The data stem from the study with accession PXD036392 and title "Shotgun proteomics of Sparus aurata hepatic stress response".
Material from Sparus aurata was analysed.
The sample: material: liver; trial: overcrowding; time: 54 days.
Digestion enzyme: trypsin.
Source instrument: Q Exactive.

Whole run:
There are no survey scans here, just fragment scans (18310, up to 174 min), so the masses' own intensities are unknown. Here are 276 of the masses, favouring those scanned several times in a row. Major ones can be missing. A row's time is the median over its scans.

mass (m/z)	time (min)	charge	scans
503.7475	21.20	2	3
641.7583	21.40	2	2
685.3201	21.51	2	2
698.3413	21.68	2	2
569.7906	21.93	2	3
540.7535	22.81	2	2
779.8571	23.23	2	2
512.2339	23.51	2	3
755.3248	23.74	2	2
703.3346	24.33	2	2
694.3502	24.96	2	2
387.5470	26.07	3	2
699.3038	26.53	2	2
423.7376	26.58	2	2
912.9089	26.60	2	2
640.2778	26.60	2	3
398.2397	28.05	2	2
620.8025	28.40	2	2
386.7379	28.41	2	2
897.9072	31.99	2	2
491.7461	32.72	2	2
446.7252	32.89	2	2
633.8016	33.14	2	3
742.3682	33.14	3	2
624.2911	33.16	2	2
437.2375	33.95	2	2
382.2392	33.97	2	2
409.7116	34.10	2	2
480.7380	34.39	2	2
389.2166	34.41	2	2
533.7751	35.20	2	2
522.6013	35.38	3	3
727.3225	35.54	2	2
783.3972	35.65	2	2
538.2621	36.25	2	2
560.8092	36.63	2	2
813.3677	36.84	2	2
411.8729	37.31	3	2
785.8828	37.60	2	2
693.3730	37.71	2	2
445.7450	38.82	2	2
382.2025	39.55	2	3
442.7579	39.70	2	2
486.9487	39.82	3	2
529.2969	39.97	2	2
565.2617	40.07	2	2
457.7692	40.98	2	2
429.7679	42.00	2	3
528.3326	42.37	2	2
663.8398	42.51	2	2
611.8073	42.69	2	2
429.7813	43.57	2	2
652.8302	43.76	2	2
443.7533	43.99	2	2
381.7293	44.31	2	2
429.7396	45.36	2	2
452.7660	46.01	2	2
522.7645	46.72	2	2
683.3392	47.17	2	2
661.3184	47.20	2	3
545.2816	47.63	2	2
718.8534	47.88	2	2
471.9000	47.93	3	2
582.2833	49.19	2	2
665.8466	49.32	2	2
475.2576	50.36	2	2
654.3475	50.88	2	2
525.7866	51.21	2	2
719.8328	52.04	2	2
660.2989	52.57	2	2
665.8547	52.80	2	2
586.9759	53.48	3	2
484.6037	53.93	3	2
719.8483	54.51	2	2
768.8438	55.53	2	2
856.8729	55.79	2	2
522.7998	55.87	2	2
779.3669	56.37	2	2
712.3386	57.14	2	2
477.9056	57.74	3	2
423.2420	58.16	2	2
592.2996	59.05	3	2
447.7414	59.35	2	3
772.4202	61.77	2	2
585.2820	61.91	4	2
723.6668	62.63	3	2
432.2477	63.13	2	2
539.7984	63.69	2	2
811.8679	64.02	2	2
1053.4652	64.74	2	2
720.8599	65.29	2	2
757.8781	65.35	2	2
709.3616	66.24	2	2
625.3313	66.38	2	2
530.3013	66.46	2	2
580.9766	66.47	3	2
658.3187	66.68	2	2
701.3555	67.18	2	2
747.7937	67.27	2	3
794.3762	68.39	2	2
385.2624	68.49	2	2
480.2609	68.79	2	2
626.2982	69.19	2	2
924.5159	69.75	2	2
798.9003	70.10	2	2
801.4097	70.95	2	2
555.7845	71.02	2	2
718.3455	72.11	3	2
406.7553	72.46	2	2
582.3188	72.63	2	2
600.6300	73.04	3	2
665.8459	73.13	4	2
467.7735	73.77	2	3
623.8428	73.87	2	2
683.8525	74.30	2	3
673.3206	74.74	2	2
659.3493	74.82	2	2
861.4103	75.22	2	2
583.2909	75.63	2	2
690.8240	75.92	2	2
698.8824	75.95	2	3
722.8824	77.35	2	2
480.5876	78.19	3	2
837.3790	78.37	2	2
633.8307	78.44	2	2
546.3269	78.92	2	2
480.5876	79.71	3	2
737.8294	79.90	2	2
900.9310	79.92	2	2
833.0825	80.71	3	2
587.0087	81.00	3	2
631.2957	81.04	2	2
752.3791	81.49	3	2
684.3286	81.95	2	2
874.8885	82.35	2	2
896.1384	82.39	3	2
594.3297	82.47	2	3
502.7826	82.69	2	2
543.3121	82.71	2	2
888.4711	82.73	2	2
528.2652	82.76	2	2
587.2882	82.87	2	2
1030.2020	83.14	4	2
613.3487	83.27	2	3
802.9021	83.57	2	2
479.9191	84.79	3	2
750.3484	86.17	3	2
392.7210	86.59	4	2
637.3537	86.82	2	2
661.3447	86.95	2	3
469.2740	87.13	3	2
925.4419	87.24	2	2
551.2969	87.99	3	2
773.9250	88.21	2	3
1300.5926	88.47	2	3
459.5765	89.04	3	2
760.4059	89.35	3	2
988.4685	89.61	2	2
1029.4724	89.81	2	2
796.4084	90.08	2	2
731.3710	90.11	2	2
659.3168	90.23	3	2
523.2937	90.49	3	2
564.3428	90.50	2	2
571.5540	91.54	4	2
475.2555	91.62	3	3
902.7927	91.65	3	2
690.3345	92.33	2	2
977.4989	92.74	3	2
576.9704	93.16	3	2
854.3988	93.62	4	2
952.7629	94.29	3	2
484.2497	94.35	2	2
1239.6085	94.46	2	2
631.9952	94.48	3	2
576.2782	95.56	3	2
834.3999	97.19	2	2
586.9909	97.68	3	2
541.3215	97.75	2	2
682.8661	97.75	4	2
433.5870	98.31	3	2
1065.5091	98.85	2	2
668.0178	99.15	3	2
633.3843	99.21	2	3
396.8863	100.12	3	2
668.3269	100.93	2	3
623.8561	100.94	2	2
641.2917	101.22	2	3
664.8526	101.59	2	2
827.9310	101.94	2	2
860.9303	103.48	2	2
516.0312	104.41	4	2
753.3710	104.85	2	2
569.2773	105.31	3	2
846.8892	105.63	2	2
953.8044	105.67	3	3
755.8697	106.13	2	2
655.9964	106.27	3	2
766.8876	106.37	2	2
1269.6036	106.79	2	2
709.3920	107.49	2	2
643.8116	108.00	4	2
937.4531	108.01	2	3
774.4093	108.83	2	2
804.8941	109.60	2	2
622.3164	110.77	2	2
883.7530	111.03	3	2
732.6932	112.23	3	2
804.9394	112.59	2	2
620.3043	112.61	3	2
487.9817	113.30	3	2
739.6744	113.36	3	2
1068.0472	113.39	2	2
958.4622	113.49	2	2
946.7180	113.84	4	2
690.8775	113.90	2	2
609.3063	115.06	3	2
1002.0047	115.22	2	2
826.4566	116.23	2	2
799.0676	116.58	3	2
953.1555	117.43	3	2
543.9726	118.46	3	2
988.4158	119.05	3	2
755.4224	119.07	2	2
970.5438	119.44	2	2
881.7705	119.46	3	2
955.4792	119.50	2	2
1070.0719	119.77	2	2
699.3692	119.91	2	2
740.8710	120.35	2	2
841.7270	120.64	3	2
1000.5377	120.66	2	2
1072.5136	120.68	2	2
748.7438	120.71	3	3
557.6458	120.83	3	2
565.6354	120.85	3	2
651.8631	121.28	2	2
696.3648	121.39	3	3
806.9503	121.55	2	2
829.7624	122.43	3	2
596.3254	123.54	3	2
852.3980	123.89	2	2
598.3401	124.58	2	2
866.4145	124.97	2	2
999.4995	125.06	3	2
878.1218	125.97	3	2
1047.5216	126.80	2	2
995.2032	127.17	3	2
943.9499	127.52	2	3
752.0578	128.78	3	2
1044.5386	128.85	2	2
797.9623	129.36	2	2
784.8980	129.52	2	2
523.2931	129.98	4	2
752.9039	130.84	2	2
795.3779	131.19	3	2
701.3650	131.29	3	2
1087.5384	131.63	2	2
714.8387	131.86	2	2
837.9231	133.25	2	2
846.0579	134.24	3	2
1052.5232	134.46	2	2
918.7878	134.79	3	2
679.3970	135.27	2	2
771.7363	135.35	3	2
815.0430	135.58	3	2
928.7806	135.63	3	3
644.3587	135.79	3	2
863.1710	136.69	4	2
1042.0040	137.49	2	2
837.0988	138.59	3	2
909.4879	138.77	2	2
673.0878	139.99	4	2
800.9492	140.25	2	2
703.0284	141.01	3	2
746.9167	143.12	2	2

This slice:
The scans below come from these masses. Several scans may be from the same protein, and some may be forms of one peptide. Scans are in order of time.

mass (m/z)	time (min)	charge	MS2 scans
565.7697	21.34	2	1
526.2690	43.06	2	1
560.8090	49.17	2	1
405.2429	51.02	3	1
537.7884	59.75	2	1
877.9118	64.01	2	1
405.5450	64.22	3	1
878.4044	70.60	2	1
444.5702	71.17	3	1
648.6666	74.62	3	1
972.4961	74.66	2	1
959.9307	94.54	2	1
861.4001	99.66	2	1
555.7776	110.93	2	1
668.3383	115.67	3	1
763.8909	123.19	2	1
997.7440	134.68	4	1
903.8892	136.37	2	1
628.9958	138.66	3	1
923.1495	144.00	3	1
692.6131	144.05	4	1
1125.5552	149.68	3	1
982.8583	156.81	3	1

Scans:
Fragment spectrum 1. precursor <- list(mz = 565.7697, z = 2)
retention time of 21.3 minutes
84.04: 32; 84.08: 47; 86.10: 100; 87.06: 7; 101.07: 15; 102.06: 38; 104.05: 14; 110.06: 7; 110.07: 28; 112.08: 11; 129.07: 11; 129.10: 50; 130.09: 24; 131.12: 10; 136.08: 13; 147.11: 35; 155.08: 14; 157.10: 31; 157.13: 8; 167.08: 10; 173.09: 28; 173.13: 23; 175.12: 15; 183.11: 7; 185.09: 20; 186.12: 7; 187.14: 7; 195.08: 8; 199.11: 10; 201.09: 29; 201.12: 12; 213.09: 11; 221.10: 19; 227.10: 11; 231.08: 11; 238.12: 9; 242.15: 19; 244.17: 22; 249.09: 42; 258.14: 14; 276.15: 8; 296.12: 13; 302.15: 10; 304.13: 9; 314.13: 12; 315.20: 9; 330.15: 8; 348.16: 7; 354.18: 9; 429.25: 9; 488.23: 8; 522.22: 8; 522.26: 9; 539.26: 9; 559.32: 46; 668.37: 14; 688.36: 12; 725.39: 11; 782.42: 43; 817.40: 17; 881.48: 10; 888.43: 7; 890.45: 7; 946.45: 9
Plausible peptides: {"SPEEEPTSVR": "firm"}
Protein: Uncharacterized protein (A0A671WCK2)
Assigned peaks:
175.12 → y1
559.32 → y5
688.36 → y6
817.40 → y7
946.45 → y8
522.26 → y9 2+
185.09 → b2
314.13 → b3
167.08 → b2-H2O
296.12 → b3-H2O
157.10 → a2
84.04 → Imm-E-H2O
102.06 → Imm-E

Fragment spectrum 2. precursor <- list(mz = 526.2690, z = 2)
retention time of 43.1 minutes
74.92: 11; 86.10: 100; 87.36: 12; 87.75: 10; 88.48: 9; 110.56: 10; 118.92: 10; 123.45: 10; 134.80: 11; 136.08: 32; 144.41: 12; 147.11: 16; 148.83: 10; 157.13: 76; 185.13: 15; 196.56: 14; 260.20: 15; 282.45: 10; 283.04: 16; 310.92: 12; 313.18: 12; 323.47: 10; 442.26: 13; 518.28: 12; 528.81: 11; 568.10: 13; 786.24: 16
Plausible peptides: {"AIYGEEEIK": "firm"}
Protein: Vitellogenin domain-containing protein (apobb.1, A0A671W882)
Assigned peaks:
147.11 → y1
260.20 → y2
518.28 → y4
185.13 → b2
157.13 → a2
86.10 → Imm-L/I
136.08 → Imm-Y

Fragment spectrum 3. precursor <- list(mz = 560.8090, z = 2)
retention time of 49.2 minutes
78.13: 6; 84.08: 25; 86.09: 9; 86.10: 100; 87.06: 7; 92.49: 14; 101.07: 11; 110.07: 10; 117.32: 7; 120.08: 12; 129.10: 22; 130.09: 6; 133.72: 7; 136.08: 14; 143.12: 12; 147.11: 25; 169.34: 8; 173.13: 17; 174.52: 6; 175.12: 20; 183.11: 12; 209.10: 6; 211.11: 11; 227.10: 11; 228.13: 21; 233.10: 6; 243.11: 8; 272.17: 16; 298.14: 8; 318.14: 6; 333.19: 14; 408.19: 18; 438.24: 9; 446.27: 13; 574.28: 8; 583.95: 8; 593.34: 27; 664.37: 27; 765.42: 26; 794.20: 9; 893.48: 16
Plausible peptides: unassigned

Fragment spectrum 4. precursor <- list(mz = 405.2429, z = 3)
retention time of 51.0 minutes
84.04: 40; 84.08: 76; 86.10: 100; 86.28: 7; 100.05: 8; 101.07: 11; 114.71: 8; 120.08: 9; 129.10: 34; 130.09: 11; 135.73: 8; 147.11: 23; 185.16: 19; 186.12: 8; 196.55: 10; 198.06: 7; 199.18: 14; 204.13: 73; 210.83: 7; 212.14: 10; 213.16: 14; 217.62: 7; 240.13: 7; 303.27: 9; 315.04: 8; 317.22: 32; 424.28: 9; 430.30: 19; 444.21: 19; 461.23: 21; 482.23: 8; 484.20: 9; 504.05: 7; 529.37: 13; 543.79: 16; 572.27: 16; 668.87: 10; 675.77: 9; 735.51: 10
Plausible peptides: {"KEDAQLVILGK": "firm"}
Protein: Electron transfer flavoprotein subunit beta (ETFB, A0A671Y1S7)
Assigned peaks:
147.11 → y1
204.13 → y2
317.22 → y3
430.30 → y4
529.37 → y5
444.21 → b4
572.27 → b5
129.10 → y1-H2O
130.09 → y1-NH3
186.12 → y2-H2O
240.13 → b2-H2O
185.16 → LV-CO internal
213.16 → LV internal
84.04 → Imm-E-H2O
84.08 → Imm-K-NH3
86.10 → Imm-L/I
101.07 → Imm-Q

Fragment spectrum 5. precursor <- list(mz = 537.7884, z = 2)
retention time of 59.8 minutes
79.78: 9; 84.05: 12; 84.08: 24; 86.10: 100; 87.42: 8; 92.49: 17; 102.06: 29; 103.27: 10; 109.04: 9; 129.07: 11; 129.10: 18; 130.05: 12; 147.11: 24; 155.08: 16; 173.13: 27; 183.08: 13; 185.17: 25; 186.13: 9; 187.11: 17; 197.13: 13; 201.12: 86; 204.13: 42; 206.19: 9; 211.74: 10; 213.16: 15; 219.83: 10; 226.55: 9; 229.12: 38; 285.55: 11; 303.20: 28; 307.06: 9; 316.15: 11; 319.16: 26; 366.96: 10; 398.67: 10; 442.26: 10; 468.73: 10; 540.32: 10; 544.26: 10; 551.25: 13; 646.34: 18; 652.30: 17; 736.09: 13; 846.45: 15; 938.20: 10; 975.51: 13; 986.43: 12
Plausible peptides: {"VETVDDLVGK": "firm"}
Protein: Electron transfer flavoprotein subunit beta (ETFB, A0A671Y1S7)
Assigned peaks:
147.11 → y1
204.13 → y2
303.20 → y3
646.34 → y6
846.45 → y8
229.12 → b2
544.26 → b5
129.10 → y1-H2O
186.13 → y2-H2O
187.11 → y2-NH3
201.12 → a2
185.17 → LV-CO internal
213.16 → LV internal
316.15 → TVD internal
84.05 → Imm-E-H2O
84.08 → Imm-K-NH3
86.10 → Imm-L/I
102.06 → Imm-E

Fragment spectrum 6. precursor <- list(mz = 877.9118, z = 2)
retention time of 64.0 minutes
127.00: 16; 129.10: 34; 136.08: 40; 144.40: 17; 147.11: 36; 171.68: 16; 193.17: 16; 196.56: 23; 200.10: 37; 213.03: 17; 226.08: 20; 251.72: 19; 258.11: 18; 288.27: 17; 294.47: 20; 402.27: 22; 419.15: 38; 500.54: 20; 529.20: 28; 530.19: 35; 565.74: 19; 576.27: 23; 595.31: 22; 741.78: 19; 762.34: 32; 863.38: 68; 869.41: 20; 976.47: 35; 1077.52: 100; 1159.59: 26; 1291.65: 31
Plausible peptides: {"QDGYTITLTADNSGNGK": "good"}
Protein: Vitellogenin domain-containing protein (apobb.1, A0A671W882)
Assigned peaks:
147.11 → y1
576.27 → y6
762.34 → y8
863.38 → y9
976.47 → y10
1077.52 → y11
1291.65 → y13
129.10 → y1-H2O
226.08 → b2-H2O
136.08 → Imm-Y

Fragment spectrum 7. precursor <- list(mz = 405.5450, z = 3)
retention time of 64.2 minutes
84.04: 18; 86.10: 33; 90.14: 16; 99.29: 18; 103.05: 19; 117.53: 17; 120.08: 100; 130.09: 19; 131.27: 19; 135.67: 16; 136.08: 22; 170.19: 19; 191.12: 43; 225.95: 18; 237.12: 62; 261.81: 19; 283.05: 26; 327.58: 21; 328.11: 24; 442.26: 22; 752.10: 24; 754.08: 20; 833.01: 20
Plausible peptides: none found

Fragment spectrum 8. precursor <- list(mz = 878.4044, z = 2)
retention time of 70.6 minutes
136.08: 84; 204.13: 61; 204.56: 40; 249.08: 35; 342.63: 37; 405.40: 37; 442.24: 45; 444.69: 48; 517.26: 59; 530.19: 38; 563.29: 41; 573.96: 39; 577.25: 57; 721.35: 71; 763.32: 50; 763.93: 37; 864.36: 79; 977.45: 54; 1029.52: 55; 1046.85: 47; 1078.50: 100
Against scan 6, the neutral mass is about 0.99 Da heavier. Shifted by that mass: scan 6's y6 to 577.25, y8 to 763.32, y9 to 864.36, y10 to 977.45, y11 to 1078.50.
Plausible peptides: {"QDGYTITLTADNSGN[Deamidated]GK": "good"}
Protein: Vitellogenin domain-containing protein (apobb.1, A0A671W882)
Assigned peaks:
204.13 → y2
577.25 → y6
763.32 → y8
864.36 → y9
977.45 → y10
1078.50 → y11
136.08 → Imm-Y

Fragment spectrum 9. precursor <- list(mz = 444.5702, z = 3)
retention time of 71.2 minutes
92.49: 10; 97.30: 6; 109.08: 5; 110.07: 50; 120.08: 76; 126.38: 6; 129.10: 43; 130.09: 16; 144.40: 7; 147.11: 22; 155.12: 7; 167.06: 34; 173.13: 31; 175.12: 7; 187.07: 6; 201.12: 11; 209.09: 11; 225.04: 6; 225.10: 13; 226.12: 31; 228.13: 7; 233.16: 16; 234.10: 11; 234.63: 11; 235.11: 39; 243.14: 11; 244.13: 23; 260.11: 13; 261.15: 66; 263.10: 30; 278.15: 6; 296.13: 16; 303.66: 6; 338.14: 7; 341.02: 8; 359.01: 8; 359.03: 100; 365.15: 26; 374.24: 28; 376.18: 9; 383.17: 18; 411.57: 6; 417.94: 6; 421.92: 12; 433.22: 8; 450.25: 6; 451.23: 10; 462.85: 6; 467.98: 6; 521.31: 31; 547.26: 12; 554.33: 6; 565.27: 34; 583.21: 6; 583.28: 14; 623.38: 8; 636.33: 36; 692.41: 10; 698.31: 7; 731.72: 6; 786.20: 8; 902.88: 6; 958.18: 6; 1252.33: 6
Plausible peptides: {"GTHSISLDFINK": "firm"}
Protein: Vitellogenin domain-containing protein (apobb.1, A0A671W882)
Assigned peaks:
147.11 → y1
261.15 → y2
374.24 → y3
521.31 → y4
636.33 → y5
296.13 → b3
383.17 → b4
583.28 → b6
129.10 → y1-H2O
130.09 → y1-NH3
243.14 → y2-H2O
244.13 → y2-NH3
365.15 → b4-H2O
565.27 → b6-H2O
173.13 → SI-CO internal
201.12 → SI internal
225.10 → HS internal
228.13 → IN internal
235.11 → DF-CO internal
263.10 → DF internal
376.18 → LDF internal
110.07 → Imm-H
120.08 → Imm-F

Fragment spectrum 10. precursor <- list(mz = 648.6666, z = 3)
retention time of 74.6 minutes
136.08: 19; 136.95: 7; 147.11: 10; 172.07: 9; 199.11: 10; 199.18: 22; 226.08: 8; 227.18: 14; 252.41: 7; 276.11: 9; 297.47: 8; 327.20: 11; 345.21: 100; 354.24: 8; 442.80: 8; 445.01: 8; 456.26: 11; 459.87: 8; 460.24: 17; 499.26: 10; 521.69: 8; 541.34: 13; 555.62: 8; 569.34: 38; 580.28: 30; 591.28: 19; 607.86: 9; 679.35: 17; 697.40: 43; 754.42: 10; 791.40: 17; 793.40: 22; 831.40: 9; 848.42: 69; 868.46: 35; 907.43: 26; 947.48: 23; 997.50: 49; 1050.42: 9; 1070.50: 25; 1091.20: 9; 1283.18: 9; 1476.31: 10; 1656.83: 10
Plausible peptides: {"IRDALQGNEVGSIMDPTK": "firm"}
Protein: Vitellogenin domain-containing protein (apobb.1, A0A671W882)
Assigned peaks:
147.11 → y1
345.21 → y3
460.24 → y4
591.28 → y5
791.40 → y7
848.42 → y8
947.48 → y9
456.26 → b4
569.34 → b5
697.40 → b6
754.42 → b7
868.46 → b8
997.50 → b9
499.26 → b9 2+
327.20 → y3-H2O
907.43 → y17-NH3 2+
541.34 → a5
172.07 → GN internal
199.11 → PT internal
Likely co-fragmented peptide: LLYNNVSNFGR, charge 2, m/z 648.84; its peaks: b2 227.18, y5 580.28, y6 679.35, y7 793.40, y9 1070.50

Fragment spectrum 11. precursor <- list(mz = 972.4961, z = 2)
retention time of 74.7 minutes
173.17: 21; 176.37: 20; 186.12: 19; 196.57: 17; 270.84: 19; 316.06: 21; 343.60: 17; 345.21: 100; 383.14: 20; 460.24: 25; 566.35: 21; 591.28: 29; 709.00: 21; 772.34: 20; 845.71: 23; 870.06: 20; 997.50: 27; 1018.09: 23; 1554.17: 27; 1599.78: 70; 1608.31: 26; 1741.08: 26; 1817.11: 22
Same neutral mass as scan 10, in a different charge state and at about the same time. The peaks in common include scan 10's b9, y3, y4 and y5.
Plausible peptides: {"IRDALQGNEVGSIMDPTK": "tentative"}
Protein: Vitellogenin domain-containing protein (apobb.1, A0A671W882), if the peptide is right
Assigned peaks:
345.21 → y3
460.24 → y4
591.28 → y5
997.50 → b9
1599.78 → b15

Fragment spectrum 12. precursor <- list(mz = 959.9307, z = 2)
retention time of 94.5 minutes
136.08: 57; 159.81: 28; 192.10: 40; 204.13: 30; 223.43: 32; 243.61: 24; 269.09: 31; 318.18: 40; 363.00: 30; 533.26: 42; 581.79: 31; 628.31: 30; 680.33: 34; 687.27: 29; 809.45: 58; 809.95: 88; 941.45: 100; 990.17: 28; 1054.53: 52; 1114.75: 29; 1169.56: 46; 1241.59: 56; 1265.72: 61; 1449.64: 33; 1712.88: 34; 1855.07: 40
Plausible peptides: {"YTGNNEADLFNFNTNGK": "good"}
Protein: Vitellogenin domain-containing protein (apobb.1, A0A671W882)
Assigned peaks:
204.13 → y2
318.18 → y3
533.26 → y5
680.33 → y6
941.45 → y8
1054.53 → y9
1169.56 → y10
136.08 → Imm-Y

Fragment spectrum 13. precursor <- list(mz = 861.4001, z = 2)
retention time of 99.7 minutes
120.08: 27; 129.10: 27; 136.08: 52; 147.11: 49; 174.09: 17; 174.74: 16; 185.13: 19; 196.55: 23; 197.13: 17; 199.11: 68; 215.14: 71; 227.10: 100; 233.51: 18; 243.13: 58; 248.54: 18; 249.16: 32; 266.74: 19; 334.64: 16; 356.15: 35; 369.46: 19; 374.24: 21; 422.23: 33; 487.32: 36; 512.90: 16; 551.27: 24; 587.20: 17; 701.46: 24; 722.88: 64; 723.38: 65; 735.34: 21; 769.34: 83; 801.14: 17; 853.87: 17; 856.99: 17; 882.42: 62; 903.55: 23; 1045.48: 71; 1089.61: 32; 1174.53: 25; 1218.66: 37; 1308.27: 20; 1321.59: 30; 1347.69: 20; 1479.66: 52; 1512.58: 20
Plausible peptides: {"LEGTFEYLSMESSTK": "firm"}
Protein: Vitellogenin domain-containing protein (apobb.1, A0A671W882)
Assigned peaks:
147.11 → y1
422.23 → y4
551.27 → y5
769.34 → y7
882.42 → y8
1045.48 → y9
1174.53 → y10
1321.59 → y11
1479.66 → y13
243.13 → b2
129.10 → y1-H2O
215.14 → a2
120.08 → Imm-F
136.08 → Imm-Y

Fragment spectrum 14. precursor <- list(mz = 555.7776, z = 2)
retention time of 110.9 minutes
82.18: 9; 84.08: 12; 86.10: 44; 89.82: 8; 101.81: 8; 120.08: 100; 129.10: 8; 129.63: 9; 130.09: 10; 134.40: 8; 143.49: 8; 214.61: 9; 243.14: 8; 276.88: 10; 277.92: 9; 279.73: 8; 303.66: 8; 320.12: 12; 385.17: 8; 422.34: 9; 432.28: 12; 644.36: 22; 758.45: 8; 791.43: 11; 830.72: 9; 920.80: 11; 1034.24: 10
Plausible peptides: {"DGFFPDTALK": "fair"}
Protein: Vitellogenin domain-containing protein (apobb.1, A0A671W882) (or a close relative), if the peptide is right
Assigned peaks:
432.28 → y4
644.36 → y6
791.43 → y7
320.12 → b3
129.10 → y1-H2O
130.09 → y1-NH3
385.17 → PDTA internal
84.08 → Imm-K-NH3
86.10 → Imm-L/I
120.08 → Imm-F

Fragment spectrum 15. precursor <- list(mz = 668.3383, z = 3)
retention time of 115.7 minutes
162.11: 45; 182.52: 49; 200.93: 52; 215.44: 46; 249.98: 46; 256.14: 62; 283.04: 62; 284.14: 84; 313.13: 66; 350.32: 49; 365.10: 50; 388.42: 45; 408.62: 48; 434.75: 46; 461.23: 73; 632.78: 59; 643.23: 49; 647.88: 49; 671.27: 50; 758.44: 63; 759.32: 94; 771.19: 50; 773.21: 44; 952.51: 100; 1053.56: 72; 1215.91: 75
Plausible peptides: unknown

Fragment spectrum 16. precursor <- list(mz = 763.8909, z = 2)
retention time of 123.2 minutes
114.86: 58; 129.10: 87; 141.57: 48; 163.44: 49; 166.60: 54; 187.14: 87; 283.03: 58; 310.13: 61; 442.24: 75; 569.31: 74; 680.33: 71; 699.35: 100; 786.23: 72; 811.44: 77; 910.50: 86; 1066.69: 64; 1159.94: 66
Plausible peptides: {"ITTGDEVIEFFQK": "good"}
Protein: Kynurenine 3-monooxygenase (KMO, A0A671TRG2)
Assigned peaks:
569.31 → y4
811.44 → y6
910.50 → y7
129.10 → y1-H2O
680.33 → y5-H2O
187.14 → a2

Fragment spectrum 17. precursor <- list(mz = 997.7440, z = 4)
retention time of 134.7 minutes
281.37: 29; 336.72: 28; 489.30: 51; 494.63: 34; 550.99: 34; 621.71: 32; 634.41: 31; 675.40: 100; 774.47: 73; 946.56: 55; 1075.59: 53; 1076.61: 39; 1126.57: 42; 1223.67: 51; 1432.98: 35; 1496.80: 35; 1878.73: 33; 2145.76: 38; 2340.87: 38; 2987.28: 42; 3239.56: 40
Plausible peptides: {"LANSLSLENPHIEGTHDSTISMSTETFETAVSVATVAK": "tentative"}
Protein: Vitellogenin domain-containing protein (apobb.1, A0A671W882), if the peptide is right
Assigned peaks:
489.30 → y5
675.40 → y7
774.47 → y8
946.56 → y10
1075.59 → y11

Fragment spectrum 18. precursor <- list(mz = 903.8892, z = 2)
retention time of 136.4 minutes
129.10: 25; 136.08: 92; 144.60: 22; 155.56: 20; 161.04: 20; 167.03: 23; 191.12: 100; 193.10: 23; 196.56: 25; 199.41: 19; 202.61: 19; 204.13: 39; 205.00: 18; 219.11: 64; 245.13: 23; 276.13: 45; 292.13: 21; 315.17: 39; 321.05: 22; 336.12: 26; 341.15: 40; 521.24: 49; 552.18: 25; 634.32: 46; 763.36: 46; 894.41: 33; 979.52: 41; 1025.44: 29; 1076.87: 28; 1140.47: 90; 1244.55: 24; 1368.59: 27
Plausible peptides: {"AFGYDIDMMEIGMEGK": "firm"}
Protein: Vitellogenin domain-containing protein (apobb.1, A0A671W882)
Assigned peaks:
204.13 → y2
521.24 → y5
634.32 → y6
763.36 → y7
894.41 → y8
1025.44 → y9
1140.47 → y10
1368.59 → y12
219.11 → b2
276.13 → b3
129.10 → y1-H2O
315.17 → y3-H2O
191.12 → a2
336.12 → GYD internal
136.08 → Imm-Y

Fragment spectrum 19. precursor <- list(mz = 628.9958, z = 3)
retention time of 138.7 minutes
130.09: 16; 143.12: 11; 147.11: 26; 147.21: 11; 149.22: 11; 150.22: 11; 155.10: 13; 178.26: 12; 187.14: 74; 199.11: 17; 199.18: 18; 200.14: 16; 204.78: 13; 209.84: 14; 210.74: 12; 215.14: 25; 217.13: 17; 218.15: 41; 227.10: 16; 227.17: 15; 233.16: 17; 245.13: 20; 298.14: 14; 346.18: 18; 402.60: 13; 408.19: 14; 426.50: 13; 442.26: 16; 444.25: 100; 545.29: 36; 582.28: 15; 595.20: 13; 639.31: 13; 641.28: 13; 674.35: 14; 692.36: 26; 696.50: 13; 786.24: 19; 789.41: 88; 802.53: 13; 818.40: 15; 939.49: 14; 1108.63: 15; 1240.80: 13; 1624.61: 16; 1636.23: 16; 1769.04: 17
Plausible peptides: {"TISTQSFAIFPFTPEAK": "good"}
Protein: Vitellogenin domain-containing protein (apobb.1, A0A671W882)
Assigned peaks:
147.11 → y1
218.15 → y2
444.25 → y4
545.29 → y5
692.36 → y6
789.41 → y7
215.14 → b2
130.09 → y1-NH3
200.14 → y2-H2O
674.35 → y6-H2O
818.40 → b8-H2O
187.14 → a2
199.11 → TP internal
217.13 → FP-CO internal
227.10 → PE internal
245.13 → FP internal
298.14 → PEA internal
346.18 → PFT internal

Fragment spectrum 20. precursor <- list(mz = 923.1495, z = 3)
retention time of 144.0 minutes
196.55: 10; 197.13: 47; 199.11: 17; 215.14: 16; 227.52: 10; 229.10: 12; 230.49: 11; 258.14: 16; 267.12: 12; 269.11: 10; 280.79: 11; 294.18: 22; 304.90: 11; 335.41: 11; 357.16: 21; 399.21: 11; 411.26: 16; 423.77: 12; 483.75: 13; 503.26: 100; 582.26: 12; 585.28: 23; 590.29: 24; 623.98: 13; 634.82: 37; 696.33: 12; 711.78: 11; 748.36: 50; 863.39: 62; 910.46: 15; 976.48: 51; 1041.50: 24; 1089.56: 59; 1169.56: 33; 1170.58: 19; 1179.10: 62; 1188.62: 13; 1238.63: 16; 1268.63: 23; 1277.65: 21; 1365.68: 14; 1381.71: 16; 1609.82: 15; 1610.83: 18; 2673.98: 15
Plausible peptides: {"LTPVPEEGREVLMQVLLDSASPMQK": "good"}
Protein: Vitellogenin domain-containing protein (apobb.1, A0A671W882)
Assigned peaks:
503.26 → y4
590.29 → y5
748.36 → y7
863.39 → y8
976.48 → y9
1089.56 → y10
1188.62 → y11
1179.10 → y21 2+
215.14 → b2
411.26 → b4
258.14 → y2-NH3
1170.58 → y21-NH3 2+
1268.63 → y23-NH3 2+
197.13 → b2-H2O
294.18 → b3-H2O
1238.63 → b23-NH3 2+
199.11 → TP internal
229.10 → PM internal
357.16 → PMQ internal

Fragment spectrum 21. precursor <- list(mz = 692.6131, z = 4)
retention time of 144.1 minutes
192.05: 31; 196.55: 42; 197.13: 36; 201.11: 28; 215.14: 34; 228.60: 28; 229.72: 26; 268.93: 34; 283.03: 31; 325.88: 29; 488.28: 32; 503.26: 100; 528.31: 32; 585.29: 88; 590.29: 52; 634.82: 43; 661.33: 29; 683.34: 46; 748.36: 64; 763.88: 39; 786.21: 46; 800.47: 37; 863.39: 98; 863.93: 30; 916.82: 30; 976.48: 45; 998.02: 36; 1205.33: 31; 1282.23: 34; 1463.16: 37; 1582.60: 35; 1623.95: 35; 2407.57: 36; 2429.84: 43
The same neutral mass as scan 20, at another charge and at about the same time. Recurring here: that scan's b2, y4, y5, y7, y8 and y9.
Plausible peptides: {"LTPVPEEGREVLMQVLLDSASPMQK": "good"}
Protein: Vitellogenin domain-containing protein (apobb.1, A0A671W882)
Assigned peaks:
503.26 → y4
590.29 → y5
661.33 → y6
748.36 → y7
863.39 → y8
976.48 → y9
215.14 → b2
197.13 → b2-H2O

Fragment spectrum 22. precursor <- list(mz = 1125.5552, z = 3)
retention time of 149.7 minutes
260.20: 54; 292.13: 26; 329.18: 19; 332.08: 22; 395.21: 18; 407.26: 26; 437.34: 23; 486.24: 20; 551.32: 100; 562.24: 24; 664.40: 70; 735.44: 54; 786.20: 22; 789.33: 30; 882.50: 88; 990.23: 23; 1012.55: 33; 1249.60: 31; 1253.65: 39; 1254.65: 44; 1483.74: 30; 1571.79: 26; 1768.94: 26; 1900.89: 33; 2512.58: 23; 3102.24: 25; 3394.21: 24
Plausible peptides: {"MGMELSGTILTNILNSESTENQEFALSGFIK": "good"}
Protein: Vitellogenin domain-containing protein (apobb.1, A0A671W882)
Assigned peaks:
260.20 → y2
407.26 → y3
551.32 → y5
664.40 → y6
735.44 → y7
882.50 → y8
1253.65 → y11
1483.74 → y13
1900.89 → y17
562.24 → b5
789.33 → b8-H2O
1571.79 → b15-NH3
292.13 → SGF internal
329.18 → LTN internal
1254.65 → y11 isotope

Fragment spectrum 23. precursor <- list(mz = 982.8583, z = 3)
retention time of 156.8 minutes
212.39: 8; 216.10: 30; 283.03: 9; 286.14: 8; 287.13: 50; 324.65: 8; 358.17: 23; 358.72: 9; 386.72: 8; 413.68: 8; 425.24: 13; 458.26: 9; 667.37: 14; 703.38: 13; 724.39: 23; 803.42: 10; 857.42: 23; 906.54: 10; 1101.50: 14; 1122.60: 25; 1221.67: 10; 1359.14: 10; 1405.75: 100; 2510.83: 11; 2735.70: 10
Plausible peptides: {"SQAAPLVDMMGLITIPSVGDLITELSFK": "good"}
Protein: Vitellogenin domain-containing protein (apobb.1, A0A671W882)
Assigned peaks:
724.39 → y6
1122.60 → y10
1221.67 → y11
1405.75 → y13
703.38 → y13 2+
216.10 → b2
287.13 → b3
358.17 → b4
667.37 → b7
1101.50 → b11
286.14 → GDL internal
425.24 → PLVD internal

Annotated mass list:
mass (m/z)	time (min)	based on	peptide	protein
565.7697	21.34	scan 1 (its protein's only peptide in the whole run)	SPEEEPTSVR	Uncharacterized protein (A0A671WCK2) (rests on one peptide)
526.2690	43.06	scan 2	AIYGEEEIK	apobb.1
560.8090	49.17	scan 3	unknown	-
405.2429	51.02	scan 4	KEDAQLVILGK	ETFB
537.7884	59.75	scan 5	VETVDDLVGK	ETFB
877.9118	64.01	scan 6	QDGYTITLTADNSGNGK	apobb.1
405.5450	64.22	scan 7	unknown	-
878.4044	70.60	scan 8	QDGYTITLTADNSGN[Deamidated]GK	apobb.1
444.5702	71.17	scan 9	GTHSISLDFINK	apobb.1
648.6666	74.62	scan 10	IRDALQGNEVGSIMDPTK	apobb.1
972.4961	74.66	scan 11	IRDALQGNEVGSIMDPTK (uncertain)	apobb.1, if the peptide is right
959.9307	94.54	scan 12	YTGNNEADLFNFNTNGK	apobb.1
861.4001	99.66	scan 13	LEGTFEYLSMESSTK	apobb.1
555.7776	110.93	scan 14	DGFFPDTALK (uncertain)	apobb.1 (or a close relative), if the peptide is right
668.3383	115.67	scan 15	unknown	-
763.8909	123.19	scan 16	ITTGDEVIEFFQK	KMO
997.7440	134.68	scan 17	LANSLSLENPHIEGTHDSTISMSTETFETAVSVATVAK (uncertain)	apobb.1, if the peptide is right
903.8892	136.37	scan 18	AFGYDIDMMEIGMEGK	apobb.1
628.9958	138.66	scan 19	TISTQSFAIFPFTPEAK	apobb.1
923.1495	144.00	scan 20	LTPVPEEGREVLMQVLLDSASPMQK	apobb.1
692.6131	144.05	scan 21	LTPVPEEGREVLMQVLLDSASPMQK	apobb.1
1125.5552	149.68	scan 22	MGMELSGTILTNILNSESTENQEFALSGFIK	apobb.1
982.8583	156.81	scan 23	SQAAPLVDMMGLITIPSVGDLITELSFK	apobb.1

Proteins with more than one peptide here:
- Scans 2, 6, 8, 9, 10, 12, 13, 18, 19, 20, 21, 22 and 23: 11 peptides of Vitellogenin domain-containing protein (apobb.1, A0A671W882). These scans cover residues 508-532, 590-607, 641-656, 1053-1064, 1461-1477, 1734-1742, 1910-1940, 2751-2767, 3013-3040, 3181-3195 and 3268-3284 of its 3768 residues. Scans 11, 14 and 17 may belong here too.
- Scans 4 and 5: 2 peptides of Electron transfer flavoprotein subunit beta (ETFB, A0A671Y1S7). These scans cover residues 113-123 and 238-247 of its 254 residues.